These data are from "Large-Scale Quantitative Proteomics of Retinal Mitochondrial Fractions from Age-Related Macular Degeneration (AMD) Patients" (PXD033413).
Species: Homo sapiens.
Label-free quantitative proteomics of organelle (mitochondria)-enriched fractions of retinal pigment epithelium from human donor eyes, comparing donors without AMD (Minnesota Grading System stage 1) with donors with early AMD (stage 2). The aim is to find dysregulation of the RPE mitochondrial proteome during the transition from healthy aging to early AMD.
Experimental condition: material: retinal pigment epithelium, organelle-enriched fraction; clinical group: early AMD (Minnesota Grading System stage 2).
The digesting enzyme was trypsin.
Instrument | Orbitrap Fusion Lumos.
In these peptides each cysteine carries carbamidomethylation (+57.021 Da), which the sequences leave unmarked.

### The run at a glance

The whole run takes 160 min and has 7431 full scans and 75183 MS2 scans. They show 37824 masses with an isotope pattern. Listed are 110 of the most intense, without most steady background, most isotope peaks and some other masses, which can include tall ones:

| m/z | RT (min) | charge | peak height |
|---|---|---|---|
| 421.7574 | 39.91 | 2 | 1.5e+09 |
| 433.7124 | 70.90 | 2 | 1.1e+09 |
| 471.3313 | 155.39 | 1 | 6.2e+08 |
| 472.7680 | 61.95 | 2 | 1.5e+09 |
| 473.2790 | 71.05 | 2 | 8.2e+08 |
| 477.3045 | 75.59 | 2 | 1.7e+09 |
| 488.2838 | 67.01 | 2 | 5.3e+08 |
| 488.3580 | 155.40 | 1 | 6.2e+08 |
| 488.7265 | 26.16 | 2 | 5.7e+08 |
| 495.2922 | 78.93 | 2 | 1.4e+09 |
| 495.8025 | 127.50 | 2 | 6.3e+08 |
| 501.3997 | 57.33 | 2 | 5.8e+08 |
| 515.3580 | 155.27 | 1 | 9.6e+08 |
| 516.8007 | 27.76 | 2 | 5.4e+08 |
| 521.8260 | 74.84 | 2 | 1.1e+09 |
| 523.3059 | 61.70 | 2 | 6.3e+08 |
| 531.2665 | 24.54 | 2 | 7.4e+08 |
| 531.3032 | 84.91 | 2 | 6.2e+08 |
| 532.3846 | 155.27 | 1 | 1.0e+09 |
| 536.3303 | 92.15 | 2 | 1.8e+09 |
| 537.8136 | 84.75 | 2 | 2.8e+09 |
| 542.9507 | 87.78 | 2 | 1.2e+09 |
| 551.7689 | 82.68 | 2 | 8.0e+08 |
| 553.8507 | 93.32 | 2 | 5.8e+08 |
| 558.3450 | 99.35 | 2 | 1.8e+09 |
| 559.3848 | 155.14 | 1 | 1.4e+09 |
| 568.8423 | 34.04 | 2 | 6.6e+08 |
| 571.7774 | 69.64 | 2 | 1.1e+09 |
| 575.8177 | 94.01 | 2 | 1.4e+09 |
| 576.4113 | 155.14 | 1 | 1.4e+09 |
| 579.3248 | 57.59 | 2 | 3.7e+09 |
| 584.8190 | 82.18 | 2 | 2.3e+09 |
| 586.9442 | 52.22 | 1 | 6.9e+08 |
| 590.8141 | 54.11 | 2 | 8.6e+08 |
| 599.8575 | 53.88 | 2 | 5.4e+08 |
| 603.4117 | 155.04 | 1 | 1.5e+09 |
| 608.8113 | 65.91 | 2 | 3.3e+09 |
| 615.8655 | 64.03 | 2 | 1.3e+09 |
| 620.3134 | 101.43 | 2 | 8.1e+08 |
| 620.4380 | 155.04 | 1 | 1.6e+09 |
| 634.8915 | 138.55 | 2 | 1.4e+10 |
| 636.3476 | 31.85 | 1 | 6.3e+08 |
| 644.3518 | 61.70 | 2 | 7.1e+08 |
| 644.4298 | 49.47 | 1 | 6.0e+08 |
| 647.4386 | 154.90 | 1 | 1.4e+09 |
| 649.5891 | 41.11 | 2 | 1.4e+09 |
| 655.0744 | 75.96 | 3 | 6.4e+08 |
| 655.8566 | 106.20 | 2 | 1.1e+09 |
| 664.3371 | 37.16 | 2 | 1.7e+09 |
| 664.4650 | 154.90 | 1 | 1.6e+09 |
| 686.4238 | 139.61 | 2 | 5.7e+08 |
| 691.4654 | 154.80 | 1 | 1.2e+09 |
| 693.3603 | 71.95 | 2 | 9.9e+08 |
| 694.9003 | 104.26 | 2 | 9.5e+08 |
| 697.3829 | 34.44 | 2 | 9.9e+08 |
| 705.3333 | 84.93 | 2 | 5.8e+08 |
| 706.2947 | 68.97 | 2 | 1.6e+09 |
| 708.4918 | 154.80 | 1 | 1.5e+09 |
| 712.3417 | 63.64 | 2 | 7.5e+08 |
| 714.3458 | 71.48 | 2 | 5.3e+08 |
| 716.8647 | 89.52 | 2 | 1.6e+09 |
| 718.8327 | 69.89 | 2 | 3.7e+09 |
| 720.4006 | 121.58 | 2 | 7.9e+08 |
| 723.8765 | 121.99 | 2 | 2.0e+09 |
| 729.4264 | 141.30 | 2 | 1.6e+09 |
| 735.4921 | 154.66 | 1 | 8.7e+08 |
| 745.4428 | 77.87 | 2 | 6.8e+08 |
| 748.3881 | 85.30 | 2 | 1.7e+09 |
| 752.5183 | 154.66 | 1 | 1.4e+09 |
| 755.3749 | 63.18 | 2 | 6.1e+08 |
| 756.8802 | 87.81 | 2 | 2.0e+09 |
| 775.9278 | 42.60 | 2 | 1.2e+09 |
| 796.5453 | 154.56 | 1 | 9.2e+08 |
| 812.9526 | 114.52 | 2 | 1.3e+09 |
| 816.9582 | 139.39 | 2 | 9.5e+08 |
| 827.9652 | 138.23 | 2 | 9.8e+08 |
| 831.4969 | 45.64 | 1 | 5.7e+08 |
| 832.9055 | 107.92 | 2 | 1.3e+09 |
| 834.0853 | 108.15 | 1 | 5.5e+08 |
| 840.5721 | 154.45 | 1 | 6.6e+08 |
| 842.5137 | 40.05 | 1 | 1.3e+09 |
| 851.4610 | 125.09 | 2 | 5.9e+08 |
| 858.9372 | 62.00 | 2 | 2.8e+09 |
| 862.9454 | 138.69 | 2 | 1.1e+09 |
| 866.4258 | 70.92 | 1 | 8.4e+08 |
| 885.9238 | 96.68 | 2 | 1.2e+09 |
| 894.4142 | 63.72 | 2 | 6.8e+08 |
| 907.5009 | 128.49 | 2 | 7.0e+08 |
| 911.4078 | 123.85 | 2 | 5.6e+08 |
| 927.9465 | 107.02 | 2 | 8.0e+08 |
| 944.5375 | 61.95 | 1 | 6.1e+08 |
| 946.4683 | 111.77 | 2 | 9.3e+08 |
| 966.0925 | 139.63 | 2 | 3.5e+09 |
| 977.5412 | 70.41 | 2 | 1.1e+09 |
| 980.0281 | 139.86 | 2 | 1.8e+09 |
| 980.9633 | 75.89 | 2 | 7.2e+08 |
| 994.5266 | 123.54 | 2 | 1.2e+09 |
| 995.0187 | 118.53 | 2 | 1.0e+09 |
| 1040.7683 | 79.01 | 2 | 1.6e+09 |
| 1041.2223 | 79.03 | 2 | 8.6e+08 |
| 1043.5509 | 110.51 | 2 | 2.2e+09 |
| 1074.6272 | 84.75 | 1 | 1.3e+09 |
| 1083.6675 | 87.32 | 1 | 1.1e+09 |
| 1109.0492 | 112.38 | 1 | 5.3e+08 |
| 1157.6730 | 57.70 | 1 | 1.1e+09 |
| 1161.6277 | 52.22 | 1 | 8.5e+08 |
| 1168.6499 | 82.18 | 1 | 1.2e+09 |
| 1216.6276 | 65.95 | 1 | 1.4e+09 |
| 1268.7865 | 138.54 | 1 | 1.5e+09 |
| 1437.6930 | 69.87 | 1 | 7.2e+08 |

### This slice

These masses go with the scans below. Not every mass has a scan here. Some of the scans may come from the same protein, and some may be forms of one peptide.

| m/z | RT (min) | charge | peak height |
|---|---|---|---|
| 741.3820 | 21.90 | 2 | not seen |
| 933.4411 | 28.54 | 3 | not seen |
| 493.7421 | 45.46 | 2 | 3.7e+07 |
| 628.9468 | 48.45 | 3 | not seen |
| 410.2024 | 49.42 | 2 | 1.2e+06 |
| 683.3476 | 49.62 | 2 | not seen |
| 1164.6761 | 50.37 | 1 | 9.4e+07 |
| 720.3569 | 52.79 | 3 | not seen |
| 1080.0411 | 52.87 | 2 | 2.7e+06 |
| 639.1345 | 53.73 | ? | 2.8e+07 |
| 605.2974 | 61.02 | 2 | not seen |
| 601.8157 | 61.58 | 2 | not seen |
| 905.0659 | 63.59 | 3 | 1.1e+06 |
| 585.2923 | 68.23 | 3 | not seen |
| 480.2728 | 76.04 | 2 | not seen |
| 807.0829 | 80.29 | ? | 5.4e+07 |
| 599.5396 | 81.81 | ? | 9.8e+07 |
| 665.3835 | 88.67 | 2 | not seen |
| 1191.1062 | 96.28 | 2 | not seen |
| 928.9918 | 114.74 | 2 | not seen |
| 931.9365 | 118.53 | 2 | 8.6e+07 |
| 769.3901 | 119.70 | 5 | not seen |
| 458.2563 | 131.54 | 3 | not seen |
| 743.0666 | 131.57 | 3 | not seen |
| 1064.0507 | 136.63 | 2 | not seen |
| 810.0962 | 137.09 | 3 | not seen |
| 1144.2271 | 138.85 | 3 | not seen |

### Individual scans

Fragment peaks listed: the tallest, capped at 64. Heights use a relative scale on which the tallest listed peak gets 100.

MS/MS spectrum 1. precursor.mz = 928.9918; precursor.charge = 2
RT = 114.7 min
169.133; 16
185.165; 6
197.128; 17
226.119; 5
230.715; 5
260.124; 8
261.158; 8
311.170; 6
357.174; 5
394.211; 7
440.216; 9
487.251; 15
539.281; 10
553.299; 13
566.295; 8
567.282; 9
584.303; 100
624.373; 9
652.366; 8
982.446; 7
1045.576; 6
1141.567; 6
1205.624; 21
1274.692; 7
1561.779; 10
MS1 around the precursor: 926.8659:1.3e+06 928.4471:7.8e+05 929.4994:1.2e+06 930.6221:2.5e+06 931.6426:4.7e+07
Assignment: VPVGGELPTYFLPPENK
Chance of being right: 0.90
Protein: Tetratricopeptide repeat protein 17 (TTC17, Q96AE7)
What each peak is: a2 (169.133) | b2 (197.128) | y2 (261.158) | internal-PVGG (311.170) | internal-GGEL (357.174) | internal-PVGGE (440.216) | y4 (487.251) | b6 (539.281) | internal-PVGGEL (553.299) | y5-H2O (566.295) | y5-NH3 (567.282) | y5 (584.303) | a7 (624.373) | b7 (652.366) | y10 (1205.624) | y14 (1561.779)

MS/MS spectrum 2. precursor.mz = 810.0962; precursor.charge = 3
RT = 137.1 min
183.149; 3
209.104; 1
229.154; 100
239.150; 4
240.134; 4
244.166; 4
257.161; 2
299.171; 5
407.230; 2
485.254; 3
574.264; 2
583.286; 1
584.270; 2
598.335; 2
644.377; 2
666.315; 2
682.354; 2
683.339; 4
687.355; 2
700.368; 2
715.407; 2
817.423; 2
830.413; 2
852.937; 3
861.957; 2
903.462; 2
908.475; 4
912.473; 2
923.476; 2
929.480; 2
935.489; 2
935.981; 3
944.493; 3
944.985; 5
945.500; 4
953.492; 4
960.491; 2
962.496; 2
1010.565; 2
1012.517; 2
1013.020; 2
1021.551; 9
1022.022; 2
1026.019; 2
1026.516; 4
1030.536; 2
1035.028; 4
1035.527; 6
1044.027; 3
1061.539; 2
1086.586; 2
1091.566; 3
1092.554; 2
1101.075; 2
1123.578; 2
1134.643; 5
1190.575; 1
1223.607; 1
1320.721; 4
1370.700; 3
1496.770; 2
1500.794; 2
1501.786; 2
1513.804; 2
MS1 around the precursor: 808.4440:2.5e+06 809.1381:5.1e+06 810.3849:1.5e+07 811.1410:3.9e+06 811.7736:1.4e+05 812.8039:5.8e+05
Assignment: QKTENVFVDEPLIHATTYIPL
Chance of being right: 0.90
Protein: Kinectin (KTN1, Q86UP2)
What each peak is: internal-HA (209.104) | y2 (229.154) | b2-H2O (239.150) | b2-NH3 (240.134) | b2 (257.161) | b5-H2O (583.286) | b5-NH3 (584.270) | b6-H2O (682.354) | b6-NH3 (683.339) | b6 (700.368) | b14-NH3++ (817.423) | b7-NH3 (830.413) | b15-NH3++ (852.937) | b16-NH3++ (903.462) | b8-NH3 (929.480) | b17-H2O++ (953.492) | b17++ (962.496) | y9-H2O (1010.565) | b18-H2O++ (1035.028) | b18-NH3++ (1035.527) | b18++ (1044.027) | b9 (1061.539) | y19++ (1086.586) | b19-H2O++ (1091.566) | b10 (1190.575) | b13-NH3 (1496.770) | b13 (1513.804)

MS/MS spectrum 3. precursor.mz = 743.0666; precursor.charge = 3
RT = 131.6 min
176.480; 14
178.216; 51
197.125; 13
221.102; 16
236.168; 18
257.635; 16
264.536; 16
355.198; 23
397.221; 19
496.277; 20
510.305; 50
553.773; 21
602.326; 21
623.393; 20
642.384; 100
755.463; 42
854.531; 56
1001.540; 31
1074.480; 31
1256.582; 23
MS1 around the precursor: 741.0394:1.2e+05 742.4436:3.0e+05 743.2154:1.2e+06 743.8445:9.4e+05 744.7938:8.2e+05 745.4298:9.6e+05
Assignment: ENMIDKDVELSVVLPGDIIK
Chance of being right: 0.60
Protein: Cordon-bleu protein-like 1 (COBLL1, Q53SF7), if the peptide is right
What each peak is: internal-PGDII (496.277) | y6 (642.384) | y7 (755.463) | y8 (854.531) | b9 (1074.480) | b11-H2O (1256.582)

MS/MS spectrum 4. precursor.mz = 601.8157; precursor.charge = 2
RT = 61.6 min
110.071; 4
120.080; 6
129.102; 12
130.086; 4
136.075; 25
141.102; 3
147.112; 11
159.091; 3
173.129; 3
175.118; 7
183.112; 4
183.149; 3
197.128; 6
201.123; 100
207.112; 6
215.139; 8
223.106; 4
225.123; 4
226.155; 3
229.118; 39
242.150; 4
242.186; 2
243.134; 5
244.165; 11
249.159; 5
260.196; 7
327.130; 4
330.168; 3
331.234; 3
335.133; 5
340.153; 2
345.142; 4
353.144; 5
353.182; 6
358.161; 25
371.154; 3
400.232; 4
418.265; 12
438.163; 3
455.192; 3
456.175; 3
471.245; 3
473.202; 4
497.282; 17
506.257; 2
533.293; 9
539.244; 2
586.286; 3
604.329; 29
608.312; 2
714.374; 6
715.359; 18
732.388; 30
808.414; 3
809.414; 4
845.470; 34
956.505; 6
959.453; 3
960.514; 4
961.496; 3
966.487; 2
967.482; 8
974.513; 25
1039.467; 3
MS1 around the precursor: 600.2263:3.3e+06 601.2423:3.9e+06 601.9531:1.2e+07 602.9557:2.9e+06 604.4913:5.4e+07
Assignment: DLELQADSAIK
Chance of being right: 0.99
Protein: Myosin-11 (MYH11, P35749)
What each peak is: y1-H2O (129.102) | y1-NH3 (130.086) | y1 (147.112) | a2 (201.123) | internal-LE-CO (215.139) | internal-LE-H2O (225.123) | b2 (229.118) | internal-LQ (242.150) | y2-H2O (242.186) | internal-LE (243.134) | y2 (260.196) | a3 (330.168) | y3 (331.234) | b3-H2O (340.153) | internal-ADSA (345.142) | b3 (358.161) | y4 (418.265) | b4 (471.245) | y5 (533.293) | y6 (604.329) | y7-H2O (714.374) | y7-NH3 (715.359) | y7 (732.388) | y8 (845.470) | y9-H2O (956.505) | y9 (974.513)

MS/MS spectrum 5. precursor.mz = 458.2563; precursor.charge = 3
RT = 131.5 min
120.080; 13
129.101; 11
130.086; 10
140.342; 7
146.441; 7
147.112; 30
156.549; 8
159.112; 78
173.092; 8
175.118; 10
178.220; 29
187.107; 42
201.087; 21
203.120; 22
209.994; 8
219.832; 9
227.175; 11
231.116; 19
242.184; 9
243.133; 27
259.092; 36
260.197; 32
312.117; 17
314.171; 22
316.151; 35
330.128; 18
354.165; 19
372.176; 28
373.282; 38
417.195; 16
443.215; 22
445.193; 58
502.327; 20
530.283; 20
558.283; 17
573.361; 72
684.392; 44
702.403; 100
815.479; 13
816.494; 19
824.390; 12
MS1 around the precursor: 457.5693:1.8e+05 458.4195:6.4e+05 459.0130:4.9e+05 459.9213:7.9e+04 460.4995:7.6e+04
Assignment: SVEELLEAELLK
Chance of being right: 0.99
Protein: Kinectin (KTN1, Q86UP2)
What each peak is: y1-H2O (129.101) | y1-NH3 (130.086) | y1 (147.112) | a2 (159.112) | internal-EA-CO (173.092) | b2 (187.107) | internal-EA (201.087) | internal-LL (227.175) | y2-H2O (242.184) | internal-EL (243.133) | internal-EE (259.092) | y2 (260.197) | internal-EAE-H2O (312.117) | internal-LEA (314.171) | b3 (316.151) | internal-EAE (330.128) | internal-EEL-H2O (354.165) | internal-EEL (372.176) | y3 (373.282) | a4 (417.195) | internal-LEAE (443.215) | b4 (445.193) | y4 (502.327) | a5 (530.283) | b5 (558.283) | y5 (573.361) | y6-H2O (684.392) | y6 (702.403) | y7 (815.479)

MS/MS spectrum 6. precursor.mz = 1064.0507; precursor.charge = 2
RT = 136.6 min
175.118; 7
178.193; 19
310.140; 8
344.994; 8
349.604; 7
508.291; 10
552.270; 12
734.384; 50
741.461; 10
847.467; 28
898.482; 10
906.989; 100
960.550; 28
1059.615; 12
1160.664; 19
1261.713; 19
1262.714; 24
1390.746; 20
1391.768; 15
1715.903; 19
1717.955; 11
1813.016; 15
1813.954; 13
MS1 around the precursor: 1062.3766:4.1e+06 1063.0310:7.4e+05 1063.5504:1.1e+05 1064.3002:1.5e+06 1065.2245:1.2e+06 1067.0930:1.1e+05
Assignment: GEQPPDLETTVILPESVFR
Chance of being right: 0.99
Protein: Cadherin EGF LAG seven-pass G-type receptor 2 (CELSR2, Q9HCU4)
What each peak is: y1 (175.118) | internal-PPD (310.140) | y4 (508.291) | y6 (734.384) | y7 (847.467) | y16-NH3++ (898.482) | y16++ (906.989) | y8 (960.550) | y9 (1059.615) | y10 (1160.664) | y11 (1261.713) | y11 isotope (1262.714) | y12 (1390.746) | y15 (1715.903)

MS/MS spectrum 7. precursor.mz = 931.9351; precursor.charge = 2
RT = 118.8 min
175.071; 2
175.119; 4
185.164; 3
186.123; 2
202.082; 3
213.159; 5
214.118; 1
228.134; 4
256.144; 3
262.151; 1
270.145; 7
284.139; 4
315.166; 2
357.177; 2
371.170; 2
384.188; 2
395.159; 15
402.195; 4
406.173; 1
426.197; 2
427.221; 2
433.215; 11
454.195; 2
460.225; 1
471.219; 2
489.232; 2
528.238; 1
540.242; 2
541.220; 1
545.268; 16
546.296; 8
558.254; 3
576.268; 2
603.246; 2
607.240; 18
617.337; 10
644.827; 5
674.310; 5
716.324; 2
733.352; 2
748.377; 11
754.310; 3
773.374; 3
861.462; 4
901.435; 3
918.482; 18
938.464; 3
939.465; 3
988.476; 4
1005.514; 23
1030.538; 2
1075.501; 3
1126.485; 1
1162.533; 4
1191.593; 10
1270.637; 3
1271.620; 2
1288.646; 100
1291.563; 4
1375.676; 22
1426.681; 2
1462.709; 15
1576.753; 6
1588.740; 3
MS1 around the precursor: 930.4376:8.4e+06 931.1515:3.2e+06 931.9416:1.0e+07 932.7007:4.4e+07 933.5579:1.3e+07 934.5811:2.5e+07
Assignment: unidentified

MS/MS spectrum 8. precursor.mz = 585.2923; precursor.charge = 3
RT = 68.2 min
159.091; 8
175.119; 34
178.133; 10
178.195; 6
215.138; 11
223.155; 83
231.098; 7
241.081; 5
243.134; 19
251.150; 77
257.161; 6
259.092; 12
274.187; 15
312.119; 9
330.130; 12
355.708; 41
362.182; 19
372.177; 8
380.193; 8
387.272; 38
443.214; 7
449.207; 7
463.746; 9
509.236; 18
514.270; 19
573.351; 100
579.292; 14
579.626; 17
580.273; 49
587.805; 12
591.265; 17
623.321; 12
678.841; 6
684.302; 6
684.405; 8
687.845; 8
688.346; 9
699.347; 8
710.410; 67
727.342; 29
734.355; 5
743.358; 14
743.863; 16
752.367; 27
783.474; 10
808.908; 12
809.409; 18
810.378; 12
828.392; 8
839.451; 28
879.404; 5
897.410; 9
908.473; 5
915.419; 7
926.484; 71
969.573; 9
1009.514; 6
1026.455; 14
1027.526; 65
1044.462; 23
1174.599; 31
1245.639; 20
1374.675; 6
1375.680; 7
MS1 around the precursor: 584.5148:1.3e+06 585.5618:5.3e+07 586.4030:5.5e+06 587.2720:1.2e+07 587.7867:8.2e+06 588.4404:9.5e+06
Assignment: HLEEAFTSEHWLVR
Chance of being right: 0.99
Protein: Dolichyl-diphosphooligosaccharide--protein glycosyltransferase subunit STT3B (STT3B, Q8TCJ2)
What each peak is: Imm-W (159.091) | y1 (175.119) | internal-LE-CO (215.138) | a2 (223.155) | internal-EE-CO (231.098) | internal-EE-H2O (241.081) | internal-LE (243.134) | b2 (251.150) | y2-NH3 (257.161) | internal-EE (259.092) | y2 (274.187) | internal-EEA-H2O (312.119) | internal-EEA (330.130) | y5++ (355.708) | b3-H2O (362.182) | internal-LEE (372.177) | b3 (380.193) | y3 (387.272) | internal-LEEA (443.214) | b8-H2O++ (449.207) | y7++ (463.746) | b4 (509.236) | y8++ (514.270) | y4 (573.351) | parent-H2O+++ (579.292) | parent-H2O+++ isotope (579.626) | b5 (580.273) | y9++ (587.805) | b10++ (591.265) | y10++ (623.321) | y11-H2O++ (678.841) | b11++ (684.302) | y11++ (687.845) | y11++ isotope (688.346) | a6 (699.347) | y5 (710.410) | b6 (727.342) | y12-H2O++ (743.358) | y12-H2O++ isotope (743.863) | y12++ (752.367) | y13++ (808.908) | y13++ isotope (809.409) | b7-H2O (810.378) | b7 (828.392) | y6 (839.451) | b8-H2O (897.410) | y7-H2O (908.473) | b8 (915.419) | y7 (926.484) | y8-H2O (1009.514) | b9-H2O (1026.455) | y8 (1027.526) | b9 (1044.462) | y9 (1174.599) | y10 (1245.639) | y11 (1374.675) | y11 isotope (1375.680)

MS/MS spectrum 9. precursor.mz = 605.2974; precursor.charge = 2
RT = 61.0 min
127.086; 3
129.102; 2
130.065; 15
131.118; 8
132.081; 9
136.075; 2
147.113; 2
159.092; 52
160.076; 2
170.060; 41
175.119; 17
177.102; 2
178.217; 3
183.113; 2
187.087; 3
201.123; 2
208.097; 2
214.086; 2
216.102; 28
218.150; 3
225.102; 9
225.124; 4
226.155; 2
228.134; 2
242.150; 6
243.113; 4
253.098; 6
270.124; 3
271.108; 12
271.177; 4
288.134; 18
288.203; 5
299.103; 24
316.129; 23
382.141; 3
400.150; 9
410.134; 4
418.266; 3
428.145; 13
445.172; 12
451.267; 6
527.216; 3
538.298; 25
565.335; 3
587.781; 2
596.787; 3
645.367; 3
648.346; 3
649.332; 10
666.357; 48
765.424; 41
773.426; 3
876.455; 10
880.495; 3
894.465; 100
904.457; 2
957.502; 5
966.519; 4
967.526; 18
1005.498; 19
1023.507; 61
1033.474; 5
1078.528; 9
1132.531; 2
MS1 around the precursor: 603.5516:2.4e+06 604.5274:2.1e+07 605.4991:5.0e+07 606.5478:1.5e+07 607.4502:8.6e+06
Assignment: WEEVQSYIR
Chance of being right: 0.99
Protein: Kinectin (KTN1, Q86UP2)
What each peak is: Imm-Y (136.075) | Imm-W (159.092) | y1 (175.119) | internal-VQ (228.134) | y2-NH3 (271.177) | a2 (288.134) | y2 (288.203) | b2 (316.129) | b3 (445.172) | y3 (451.267) | y4 (538.298) | parent-NH3++ (596.787) | y5-H2O (648.346) | y5-NH3 (649.332) | y5 (666.357) | y6 (765.424) | y7-H2O (876.455) | y7 (894.465) | y8-H2O (1005.498) | y8 (1023.507)

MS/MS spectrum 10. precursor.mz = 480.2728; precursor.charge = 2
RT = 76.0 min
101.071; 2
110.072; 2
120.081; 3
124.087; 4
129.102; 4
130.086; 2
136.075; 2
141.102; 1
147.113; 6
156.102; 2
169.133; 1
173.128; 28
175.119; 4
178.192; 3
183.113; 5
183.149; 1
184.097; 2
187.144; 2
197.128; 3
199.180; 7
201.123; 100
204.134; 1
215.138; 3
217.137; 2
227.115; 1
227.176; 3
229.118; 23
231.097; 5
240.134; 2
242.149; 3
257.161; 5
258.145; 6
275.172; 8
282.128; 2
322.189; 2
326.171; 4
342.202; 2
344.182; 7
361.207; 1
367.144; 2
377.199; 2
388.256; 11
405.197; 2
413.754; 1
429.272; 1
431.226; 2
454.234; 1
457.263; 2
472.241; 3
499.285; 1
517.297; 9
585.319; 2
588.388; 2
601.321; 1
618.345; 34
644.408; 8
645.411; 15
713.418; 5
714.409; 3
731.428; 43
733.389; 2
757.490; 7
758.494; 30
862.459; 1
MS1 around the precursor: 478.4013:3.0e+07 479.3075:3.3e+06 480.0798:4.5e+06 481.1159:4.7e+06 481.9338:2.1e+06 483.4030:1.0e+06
Assignment: DLLTELQK
Chance of being right: 0.99
Protein: Kinectin (KTN1, Q86UP2)
What each peak is: Imm-Q (101.071) | y1-H2O (129.102) | y1-NH3 (130.086) | y1 (147.113) | internal-LT-CO (187.144) | internal-LT-H2O (197.128) | internal-LL-CO (199.180) | a2 (201.123) | internal-LT (215.138) | internal-LL (227.176) | b2 (229.118) | internal-TE (231.097) | internal-LQ (242.149) | y2-H2O (257.161) | y2-NH3 (258.145) | y2 (275.172) | internal-LTE-H2O (326.171) | b3 (342.202) | internal-LTE (344.182) | y3 (388.256) | y7-H2O++ (413.754) | internal-LLTE (457.263) | internal-TELQ (472.241) | y4-H2O (499.285) | y4 (517.297) | y5-NH3 (601.321) | y5 (618.345) | y6-H2O (713.418) | y6-NH3 (714.409) | y6 (731.428)

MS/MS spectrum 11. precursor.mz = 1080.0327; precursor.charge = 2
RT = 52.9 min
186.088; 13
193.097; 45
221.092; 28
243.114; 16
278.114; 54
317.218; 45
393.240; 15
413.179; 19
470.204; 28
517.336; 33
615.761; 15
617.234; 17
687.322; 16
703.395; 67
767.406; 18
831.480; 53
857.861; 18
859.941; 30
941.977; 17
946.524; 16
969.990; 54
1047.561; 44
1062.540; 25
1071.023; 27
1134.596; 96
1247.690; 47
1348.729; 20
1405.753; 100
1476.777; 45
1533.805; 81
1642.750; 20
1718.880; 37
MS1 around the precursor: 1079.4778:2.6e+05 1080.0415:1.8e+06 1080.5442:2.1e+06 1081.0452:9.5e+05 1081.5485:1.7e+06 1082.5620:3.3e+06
Assignment: GYGYGQGAGTLSTDKGESLGIK
Chance of being right: 0.99
Protein: Cysteine and glycine-rich protein 1 (CSRP1, P21291)
What each peak is: internal-GQ (186.088) | a2 (193.097) | b2 (221.092) | b3 (278.114) | y3 (317.218) | y5 (517.336) | y7 (703.395) | y16++ (767.406) | y8 (831.480) | y18++ (859.941) | y9 (946.524) | y20++ (969.990) | y10 (1047.561) | parent-H2O++ (1071.023) | y11 (1134.596) | y12 (1247.690) | y13 (1348.729) | y14 (1405.753) | y15 (1476.777) | y16 (1533.805) | b17 (1642.750) | y18 (1718.880)

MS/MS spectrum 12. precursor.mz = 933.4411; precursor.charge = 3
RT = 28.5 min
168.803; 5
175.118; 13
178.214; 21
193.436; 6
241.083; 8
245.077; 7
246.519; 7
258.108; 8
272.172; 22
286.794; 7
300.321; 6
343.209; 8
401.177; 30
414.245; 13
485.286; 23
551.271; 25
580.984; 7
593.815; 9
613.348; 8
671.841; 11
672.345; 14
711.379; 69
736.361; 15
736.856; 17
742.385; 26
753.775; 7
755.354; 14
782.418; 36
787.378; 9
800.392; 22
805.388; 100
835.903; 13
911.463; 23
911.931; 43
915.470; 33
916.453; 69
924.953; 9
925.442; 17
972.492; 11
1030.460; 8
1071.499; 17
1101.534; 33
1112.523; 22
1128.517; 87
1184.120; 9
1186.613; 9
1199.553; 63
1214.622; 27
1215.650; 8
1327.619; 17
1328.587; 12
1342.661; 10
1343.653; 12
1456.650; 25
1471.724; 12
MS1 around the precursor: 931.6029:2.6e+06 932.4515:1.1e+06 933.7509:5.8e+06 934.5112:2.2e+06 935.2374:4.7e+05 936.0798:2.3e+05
Assignment: KRGEAASGSGAELQEQAGCEAPEAAAPR
Chance of being right: 0.99
Protein: Protein FAM8A1 (FAM8A1, Q9UBU6)
What each peak is: y1 (175.118) | internal-QE (258.108) | y2 (272.172) | y3 (343.209) | y4 (414.245) | y5 (485.286) | b12++ (551.271) | b6 (613.348) | b14++ (671.841) | b14++ isotope (672.345) | y7 (711.379) | b15++ (736.361) | b15++ isotope (736.856) | y8 (782.418) | b16++ (800.392) | b17++ (835.903) | y9 (911.463) | b11 (972.492) | y10 (1071.499) | b12 (1101.534) | y11 (1128.517) | y12 (1199.553) | b13 (1214.622) | y13 (1327.619) | b14 (1342.661) | b14 isotope (1343.653) | y14 (1456.650) | b15 (1471.724)

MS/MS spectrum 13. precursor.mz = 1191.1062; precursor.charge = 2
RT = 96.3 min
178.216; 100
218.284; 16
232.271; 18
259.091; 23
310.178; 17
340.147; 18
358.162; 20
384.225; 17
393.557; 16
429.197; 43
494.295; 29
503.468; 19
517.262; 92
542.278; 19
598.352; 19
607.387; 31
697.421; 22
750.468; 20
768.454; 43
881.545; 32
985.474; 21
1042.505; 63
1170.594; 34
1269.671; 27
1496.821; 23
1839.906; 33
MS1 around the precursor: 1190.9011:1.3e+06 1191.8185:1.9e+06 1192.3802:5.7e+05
Assignment: EEVAILDDNLVKGPEELPTGN[+0.9840]K
Chance of being right: 0.85
Protein: Sodium/iodide cotransporter (SLC5A5, Q92911)
What each peak is: b2 (259.091) | b3-H2O (340.147) | b3 (358.162) | b4 (429.197) | y5 (517.262) | b5 (542.278) | y9 (985.474) | y10 (1042.505) | y11 (1170.594) | y12 (1269.671) | y14 (1496.821) | y17 (1839.906)

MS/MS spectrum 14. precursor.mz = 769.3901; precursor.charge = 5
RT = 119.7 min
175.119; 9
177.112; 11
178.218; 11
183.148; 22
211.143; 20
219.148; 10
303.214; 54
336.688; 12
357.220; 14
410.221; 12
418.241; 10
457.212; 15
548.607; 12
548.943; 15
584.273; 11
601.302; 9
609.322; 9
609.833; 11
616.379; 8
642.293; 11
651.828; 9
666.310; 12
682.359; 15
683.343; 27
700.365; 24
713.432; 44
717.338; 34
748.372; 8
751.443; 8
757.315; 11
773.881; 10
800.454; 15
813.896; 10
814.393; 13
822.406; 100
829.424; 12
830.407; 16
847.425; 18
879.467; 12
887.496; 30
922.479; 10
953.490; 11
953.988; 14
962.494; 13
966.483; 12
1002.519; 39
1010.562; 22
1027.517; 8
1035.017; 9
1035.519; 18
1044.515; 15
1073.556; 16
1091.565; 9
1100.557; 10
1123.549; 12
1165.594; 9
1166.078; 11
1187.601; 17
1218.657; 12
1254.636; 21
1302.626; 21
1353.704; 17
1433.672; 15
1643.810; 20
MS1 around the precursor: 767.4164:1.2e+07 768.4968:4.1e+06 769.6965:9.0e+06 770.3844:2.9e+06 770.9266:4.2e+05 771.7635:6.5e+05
Compared with scan 2, this peptide measures about 1414.65 Da heavier. Shared peaks include scan 2's b6 and b17++. Shifted by that mass: scan 2's y2 to 1643.810 (y15 here).
Assignment: QKTENVFVDEPLIHATTYIPLMDNADSSPVVDKR
Chance of being right: 0.99
Protein: Kinectin (KTN1, Q86UP2)
What each peak is: y1 (175.119) | internal-PL-CO (183.148) | internal-PL (211.143) | y2 (303.214) | y6++ (357.220) | y3 (418.241) | internal-PLMD (457.212) | y15+++ (548.607) | y15+++ isotope (548.943) | b5-NH3 (584.273) | y5 (616.379) | internal-PLMDNA (642.293) | b6-H2O (682.359) | b6-NH3 (683.343) | b6 (700.365) | y6 (713.432) | y13++ (717.338) | y14++ (773.881) | y7 (800.454) | y15-NH3++ (813.896) | y15-NH3++ isotope (814.393) | y15++ (822.406) | b7-H2O (829.424) | b7-NH3 (830.407) | b7 (847.425) | y8 (887.496) | b17-H2O++ (953.490) | b17-NH3++ (953.988) | b17++ (962.494) | y26+++ (966.483) | y9 (1002.519) | b18-H2O++ (1035.017) | b18-NH3++ (1035.519) | y10 (1073.556) | b19-H2O++ (1091.565) | b19++ (1100.557) | y11 (1187.601) | y12 (1302.626) | y13 (1433.672) | y15 (1643.810)

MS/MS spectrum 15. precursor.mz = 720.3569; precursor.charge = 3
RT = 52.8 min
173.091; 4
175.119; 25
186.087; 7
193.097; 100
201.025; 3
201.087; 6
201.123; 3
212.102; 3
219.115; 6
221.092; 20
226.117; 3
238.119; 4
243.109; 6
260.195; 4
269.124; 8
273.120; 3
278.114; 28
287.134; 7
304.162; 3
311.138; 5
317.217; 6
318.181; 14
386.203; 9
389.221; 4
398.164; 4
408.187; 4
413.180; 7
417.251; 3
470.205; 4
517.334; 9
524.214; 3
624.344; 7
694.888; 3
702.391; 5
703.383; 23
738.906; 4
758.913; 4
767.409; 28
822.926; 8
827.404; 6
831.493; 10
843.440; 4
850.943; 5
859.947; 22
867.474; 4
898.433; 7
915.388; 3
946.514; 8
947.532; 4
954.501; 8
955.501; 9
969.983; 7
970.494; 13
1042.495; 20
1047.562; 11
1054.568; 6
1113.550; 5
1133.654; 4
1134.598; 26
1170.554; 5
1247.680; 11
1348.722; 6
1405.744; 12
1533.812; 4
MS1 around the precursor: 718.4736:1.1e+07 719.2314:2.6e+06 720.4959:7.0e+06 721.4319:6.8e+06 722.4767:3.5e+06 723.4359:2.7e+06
Same neutral mass as scan 11, in a different charge state and at about the same time. Recurring here: scan 11's y11, y12, y13, y14, y16, y16++, y18++ and y20++.
Assignment: GYGYGQGAGTLSTDKGESLGIK
Chance of being right: 0.99
Protein: Cysteine and glycine-rich protein 1 (CSRP1, P21291)
What each peak is: internal-GQ (186.087) | a2 (193.097) | internal-LS (201.123) | b2 (221.092) | internal-GQG (243.109) | y2 (260.195) | b3 (278.114) | internal-GAGT (287.134) | y3 (317.217) | y5 (517.334) | y12++ (624.344) | y14++ (703.383) | y15++ (738.906) | y16++ (767.409) | y17-NH3++ (822.926) | y8 (831.493) | y18-H2O++ (850.943) | y18++ (859.947) | y9 (946.514) | y20++ (969.983) | y20++ isotope (970.494) | y10 (1047.562) | y11 (1134.598) | y12 (1247.680) | y13 (1348.722) | y14 (1405.744) | y16 (1533.812)

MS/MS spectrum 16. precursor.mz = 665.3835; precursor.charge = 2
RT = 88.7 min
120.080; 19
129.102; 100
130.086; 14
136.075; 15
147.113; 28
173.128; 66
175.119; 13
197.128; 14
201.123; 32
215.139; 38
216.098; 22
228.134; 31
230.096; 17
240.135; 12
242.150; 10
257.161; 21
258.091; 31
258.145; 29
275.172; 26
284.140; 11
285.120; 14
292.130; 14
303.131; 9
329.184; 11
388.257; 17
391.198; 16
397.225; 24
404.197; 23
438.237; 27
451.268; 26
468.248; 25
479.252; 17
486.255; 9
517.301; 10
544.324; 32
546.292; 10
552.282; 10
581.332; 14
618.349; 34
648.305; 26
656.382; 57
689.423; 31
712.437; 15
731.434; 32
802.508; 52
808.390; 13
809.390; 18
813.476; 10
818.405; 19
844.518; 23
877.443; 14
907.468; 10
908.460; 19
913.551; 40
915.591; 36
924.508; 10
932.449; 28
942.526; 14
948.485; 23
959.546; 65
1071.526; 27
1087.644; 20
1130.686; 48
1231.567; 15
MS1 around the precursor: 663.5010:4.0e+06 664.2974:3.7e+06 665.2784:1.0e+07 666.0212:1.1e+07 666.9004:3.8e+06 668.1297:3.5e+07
Compared with scan 10, this peptide measures about 370.22 Da heavier. The peaks in common include that scan's y1, y2, y3, y4, y5 and y6.
Assignment: ELKDLLTELQK
Chance of being right: 0.99
Protein: Kinectin (KTN1, Q86UP2)
What each peak is: y1-H2O (129.102) | y1-NH3 (130.086) | y1 (147.113) | a2 (215.139) | y2-H2O (257.161) | y2-NH3 (258.145) | y2 (275.172) | y3 (388.257) | b4-H2O (468.248) | b4 (486.255) | y4 (517.301) | y9++ (544.324) | b5-H2O (581.332) | y5 (618.349) | parent-H2O++ (656.382) | y6 (731.434) | b7 (813.476) | y7 (844.518) | b8-H2O (924.508) | b8 (942.526) | y8 (959.546) | y9 (1087.644)

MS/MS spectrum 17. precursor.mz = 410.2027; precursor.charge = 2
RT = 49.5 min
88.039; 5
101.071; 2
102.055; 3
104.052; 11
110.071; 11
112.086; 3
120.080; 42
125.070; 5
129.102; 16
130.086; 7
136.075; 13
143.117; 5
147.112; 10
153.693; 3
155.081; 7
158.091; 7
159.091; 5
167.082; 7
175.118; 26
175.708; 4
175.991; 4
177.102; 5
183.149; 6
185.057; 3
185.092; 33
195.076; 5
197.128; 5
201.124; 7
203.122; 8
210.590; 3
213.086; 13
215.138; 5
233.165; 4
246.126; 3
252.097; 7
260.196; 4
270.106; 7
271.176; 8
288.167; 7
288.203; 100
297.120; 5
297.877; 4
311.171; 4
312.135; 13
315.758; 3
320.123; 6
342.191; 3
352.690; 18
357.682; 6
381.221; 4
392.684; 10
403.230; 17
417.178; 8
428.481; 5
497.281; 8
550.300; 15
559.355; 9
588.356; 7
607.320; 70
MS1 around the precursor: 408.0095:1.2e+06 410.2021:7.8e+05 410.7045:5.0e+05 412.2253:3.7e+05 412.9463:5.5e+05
Assignment: DPGFDLR
Chance of being right: 0.99
Protein: Ester hydrolase C11orf54 (C11orf54, Q9H0W9)
What each peak is: a1 (88.039) | Imm-R-NH3 (112.086) | Imm-F (120.080) | internal-PG (155.081) | y1-NH3 (158.091) | y1 (175.118) | a2 (185.092) | b2-H2O (195.076) | b2 (213.086) | b3-H2O (252.097) | b3 (270.106) | y2-NH3 (271.176) | y2 (288.203) | internal-GFD (320.123) | y6++ (352.690) | y3 (403.230) | b4 (417.178) | y4 (550.300) | y5 (607.320)

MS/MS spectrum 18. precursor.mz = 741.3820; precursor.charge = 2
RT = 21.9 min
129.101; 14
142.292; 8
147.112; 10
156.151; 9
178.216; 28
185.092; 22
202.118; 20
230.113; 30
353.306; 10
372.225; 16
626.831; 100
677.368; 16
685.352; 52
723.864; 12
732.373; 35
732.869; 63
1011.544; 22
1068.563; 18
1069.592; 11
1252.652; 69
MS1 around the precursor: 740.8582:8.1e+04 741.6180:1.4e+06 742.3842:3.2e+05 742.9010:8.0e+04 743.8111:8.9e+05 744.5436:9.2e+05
Assignment: QTPSGPTKPSEGPAK
Chance of being right: 0.90
Protein: Leiomodin-1 (LMOD1, P29536)
What each peak is: y1-H2O (129.101) | y1 (147.112) | internal-PS (185.092) | a2 (202.118) | b2 (230.113) | y4 (372.225) | y13++ (626.831) | y7 (685.352) | parent-H2O++ (732.373) | parent-NH3++ (732.869) | y10 (1011.544) | y11 (1068.563) | y13 (1252.652)

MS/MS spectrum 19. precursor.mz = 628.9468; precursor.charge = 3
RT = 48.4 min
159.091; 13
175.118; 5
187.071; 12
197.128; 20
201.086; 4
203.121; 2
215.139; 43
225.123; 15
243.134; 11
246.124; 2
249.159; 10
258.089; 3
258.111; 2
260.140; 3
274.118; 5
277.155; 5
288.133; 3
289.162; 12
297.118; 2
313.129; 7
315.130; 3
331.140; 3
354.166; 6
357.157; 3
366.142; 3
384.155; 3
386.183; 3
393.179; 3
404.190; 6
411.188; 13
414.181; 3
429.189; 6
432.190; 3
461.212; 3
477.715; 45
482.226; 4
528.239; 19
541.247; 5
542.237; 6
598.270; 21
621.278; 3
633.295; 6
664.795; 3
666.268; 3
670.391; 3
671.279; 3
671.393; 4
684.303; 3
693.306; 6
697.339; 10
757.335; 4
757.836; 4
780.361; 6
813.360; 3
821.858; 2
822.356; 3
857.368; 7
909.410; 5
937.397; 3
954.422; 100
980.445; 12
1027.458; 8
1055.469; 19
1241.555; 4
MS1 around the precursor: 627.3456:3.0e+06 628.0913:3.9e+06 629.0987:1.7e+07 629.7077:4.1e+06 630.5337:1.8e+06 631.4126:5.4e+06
Assignment: ELEGAGSWTPCVGHDGGR
Chance of being right: 0.99
Protein: Sodium/iodide cotransporter (SLC5A5, Q92911)
What each peak is: Imm-W (159.091) | y1 (175.118) | internal-EG (187.071) | a2 (215.139) | b2-H2O (225.123) | b2 (243.134) | internal-SW-CO (246.124) | internal-PC (258.089) | internal-EGA (258.111) | internal-WT-CO (260.140) | internal-SW (274.118) | internal-WT (288.133) | y3 (289.162) | internal-GSW-H2O (313.129) | internal-EGAG (315.130) | internal-GSW (331.140) | b3-H2O (354.166) | internal-PCV (357.157) | y4-H2O (386.183) | y4 (404.190) | b4-H2O (411.188) | internal-PCVG (414.181) | y8++ (429.189) | internal-GSWT (432.190) | y9++ (477.715) | b5-H2O (482.226) | y10++ (528.239) | y5 (541.247) | y6 (598.270) | y11++ (621.278) | y12++ (664.795) | internal-PCVGHD (666.268) | y13-H2O++ (684.303) | y13++ (693.306) | y7 (697.339) | y15++ (757.335) | y15++ isotope (757.836) | y16++ (821.858) | y16++ isotope (822.356) | y8 (857.368) | y9-NH3 (937.397) | y9 (954.422) | y10 (1055.469) | y11 (1241.555)
Another precursor seems to contribute: YLAEFATGNDR (2+, m/z 628.80): b2 (277.155) | y4 (461.212) | y6 (633.295) | y7 (780.361) | y8 (909.410) | y9 (980.445)

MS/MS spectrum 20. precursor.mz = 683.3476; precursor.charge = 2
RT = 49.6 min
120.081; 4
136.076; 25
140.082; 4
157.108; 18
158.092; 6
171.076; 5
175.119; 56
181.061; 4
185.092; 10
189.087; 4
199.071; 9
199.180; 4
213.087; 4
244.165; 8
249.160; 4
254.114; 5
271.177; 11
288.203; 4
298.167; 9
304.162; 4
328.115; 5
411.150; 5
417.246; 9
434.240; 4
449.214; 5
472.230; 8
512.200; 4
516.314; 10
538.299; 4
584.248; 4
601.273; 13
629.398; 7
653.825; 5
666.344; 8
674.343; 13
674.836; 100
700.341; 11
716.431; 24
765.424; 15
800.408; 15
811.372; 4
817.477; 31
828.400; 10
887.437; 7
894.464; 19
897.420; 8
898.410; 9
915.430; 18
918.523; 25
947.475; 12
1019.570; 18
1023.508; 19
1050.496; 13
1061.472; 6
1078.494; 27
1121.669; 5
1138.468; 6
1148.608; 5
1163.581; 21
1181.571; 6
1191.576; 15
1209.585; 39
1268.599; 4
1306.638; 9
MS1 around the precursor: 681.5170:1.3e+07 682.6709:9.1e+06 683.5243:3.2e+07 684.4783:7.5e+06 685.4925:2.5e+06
Compared with scan 9, the neutral mass is about 156.10 Da heavier. Recurring here: that scan's y1, y2, y4, y6, y7 and y8. Moved by the same mass: that scan's b2 to 472.230 (b3 here), b3 to 601.273 (b4 here).
Assignment: RWEEVQSYIR
Chance of being right: 0.99
Protein: Kinectin (KTN1, Q86UP2)
What each peak is: Imm-Y (136.076) | y1-H2O (157.108) | y1-NH3 (158.092) | y1 (175.119) | y2-NH3 (271.177) | y2 (288.203) | y3-NH3 (434.240) | b7-H2O++ (449.214) | b3 (472.230) | y4 (538.299) | b4-NH3 (584.248) | b4 (601.273) | parent-H2O++ (674.343) | parent-NH3++ (674.836) | b5 (700.341) | y6 (765.424) | a6 (800.408) | b6-NH3 (811.372) | b6 (828.400) | a7 (887.437) | y7 (894.464) | b7-H2O (897.420) | b7-NH3 (898.410) | b7 (915.430) | y8 (1023.508) | a8 (1050.496) | b8-NH3 (1061.472) | b8 (1078.494) | a9 (1163.581) | b9 (1191.576) | y9 (1209.585)

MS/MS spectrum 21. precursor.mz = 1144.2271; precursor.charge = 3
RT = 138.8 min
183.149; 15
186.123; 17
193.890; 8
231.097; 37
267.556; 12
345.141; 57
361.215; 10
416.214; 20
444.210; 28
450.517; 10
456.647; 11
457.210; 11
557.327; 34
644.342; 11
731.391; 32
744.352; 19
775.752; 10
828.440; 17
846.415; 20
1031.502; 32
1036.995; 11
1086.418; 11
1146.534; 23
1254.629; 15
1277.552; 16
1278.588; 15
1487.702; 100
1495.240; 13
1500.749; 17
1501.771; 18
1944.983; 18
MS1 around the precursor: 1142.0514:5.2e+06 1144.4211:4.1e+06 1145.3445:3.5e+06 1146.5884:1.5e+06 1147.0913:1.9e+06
Assignment: TENVFVDEPLIHATTYIPLMDNADSSPVVDK
Chance of being right: 0.90
Protein: Kinectin (KTN1, Q86UP2)
What each peak is: b2 (231.097) | b3 (345.141) | y3 (361.215) | a4 (416.214) | b4 (444.210) | internal-PLMD (457.210) | y5 (557.327) | y7 (731.391) | y14++ (744.352) | y8 (846.415) | y10 (1031.502) | y11 (1146.534) | y12 (1277.552) | y14 (1487.702)

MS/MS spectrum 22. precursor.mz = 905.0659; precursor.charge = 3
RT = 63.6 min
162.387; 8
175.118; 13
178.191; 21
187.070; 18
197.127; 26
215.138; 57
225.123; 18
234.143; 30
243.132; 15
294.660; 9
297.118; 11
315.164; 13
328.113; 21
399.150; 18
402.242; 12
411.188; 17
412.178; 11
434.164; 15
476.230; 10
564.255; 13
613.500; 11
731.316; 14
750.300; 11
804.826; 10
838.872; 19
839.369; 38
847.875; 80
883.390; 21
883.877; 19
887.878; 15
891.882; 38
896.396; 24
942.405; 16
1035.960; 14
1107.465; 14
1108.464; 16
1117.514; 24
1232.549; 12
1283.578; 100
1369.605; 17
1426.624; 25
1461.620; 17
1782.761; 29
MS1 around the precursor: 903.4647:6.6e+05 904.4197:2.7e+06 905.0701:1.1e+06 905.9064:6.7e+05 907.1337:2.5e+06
Against scan 19, the neutral mass is about 828.36 Da heavier. The peaks in common include that scan's b2. Moved by the same mass: that scan's y3 to 1117.514 (y10 here), y4 to 1232.549 (y11 here), y5 to 1369.605 (y12 here), y6 to 1426.624 (y13 here), y9 to 1782.761 (y16 here).
Assignment: ELEGAGSWTPCVGHDGGRDQQETNL
Chance of being right: 0.90
Protein: Sodium/iodide cotransporter (SLC5A5, Q92911)
What each peak is: internal-EG (187.070) | a2 (215.138) | b2-H2O (225.123) | b2 (243.132) | b4-H2O (411.188) | y4 (476.230) | y16-NH3++ (883.390) | y16++ (891.882) | y17++ (942.405) | y20++ (1107.465) | y10 (1117.514) | y11 (1232.549) | y24-H2O++ (1283.578) | y12 (1369.605) | y13 (1426.624) | y16 (1782.761)

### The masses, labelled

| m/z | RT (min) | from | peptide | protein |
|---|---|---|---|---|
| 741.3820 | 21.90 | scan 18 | QTPSGPTKPSEGPAK | LMOD1 |
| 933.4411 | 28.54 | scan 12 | KRGEAASGSGAELQEQAGCEAPEAAAPR | FAM8A1 |
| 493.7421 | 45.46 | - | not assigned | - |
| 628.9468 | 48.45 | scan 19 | ELEGAGSWTPCVGHDGGR | SLC5A5 |
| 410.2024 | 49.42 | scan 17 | DPGFDLR | C11orf54 |
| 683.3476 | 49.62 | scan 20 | RWEEVQSYIR | KTN1 |
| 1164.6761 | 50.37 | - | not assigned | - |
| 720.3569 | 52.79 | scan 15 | GYGYGQGAGTLSTDKGESLGIK | CSRP1 |
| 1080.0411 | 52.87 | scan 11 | GYGYGQGAGTLSTDKGESLGIK | CSRP1 |
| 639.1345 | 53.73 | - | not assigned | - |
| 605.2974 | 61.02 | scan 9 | WEEVQSYIR | KTN1 |
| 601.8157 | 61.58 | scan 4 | DLELQADSAIK | MYH11 |
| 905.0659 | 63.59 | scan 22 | ELEGAGSWTPCVGHDGGRDQQETNL | SLC5A5 |
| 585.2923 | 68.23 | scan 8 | HLEEAFTSEHWLVR | STT3B |
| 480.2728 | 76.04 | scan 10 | DLLTELQK | KTN1 |
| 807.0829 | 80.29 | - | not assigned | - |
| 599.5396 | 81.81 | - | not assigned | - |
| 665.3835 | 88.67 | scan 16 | ELKDLLTELQK | KTN1 |
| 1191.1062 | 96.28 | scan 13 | EEVAILDDNLVKGPEELPTGN[+0.9840]K | SLC5A5 |
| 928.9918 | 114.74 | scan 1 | VPVGGELPTYFLPPENK | TTC17 |
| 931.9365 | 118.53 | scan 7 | not assigned | - |
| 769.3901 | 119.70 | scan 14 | QKTENVFVDEPLIHATTYIPLMDNADSSPVVDKR | KTN1 |
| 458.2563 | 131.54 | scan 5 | SVEELLEAELLK | KTN1 |
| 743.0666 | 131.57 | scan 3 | ENMIDKDVELSVVLPGDIIK (uncertain) | COBLL1, if the peptide is right |
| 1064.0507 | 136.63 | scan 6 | GEQPPDLETTVILPESVFR | CELSR2 |
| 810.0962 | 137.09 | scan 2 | QKTENVFVDEPLIHATTYIPL | KTN1 |
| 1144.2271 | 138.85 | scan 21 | TENVFVDEPLIHATTYIPLMDNADSSPVVDK | KTN1 |

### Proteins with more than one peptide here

- Scans 2, 5, 9, 10, 14, 16, 20 and 21: 8 peptides of Kinectin (KTN1, Q86UP2). These scans cover residues 216-249, 496-505, 812-823 and 1229-1239 of its 1357 residues.
- Scans 13, 19 and 22: 3 peptides of Sodium/iodide cotransporter (SLC5A5, Q92911). These scans cover residues 578-599 and 619-643 of its 643 residues.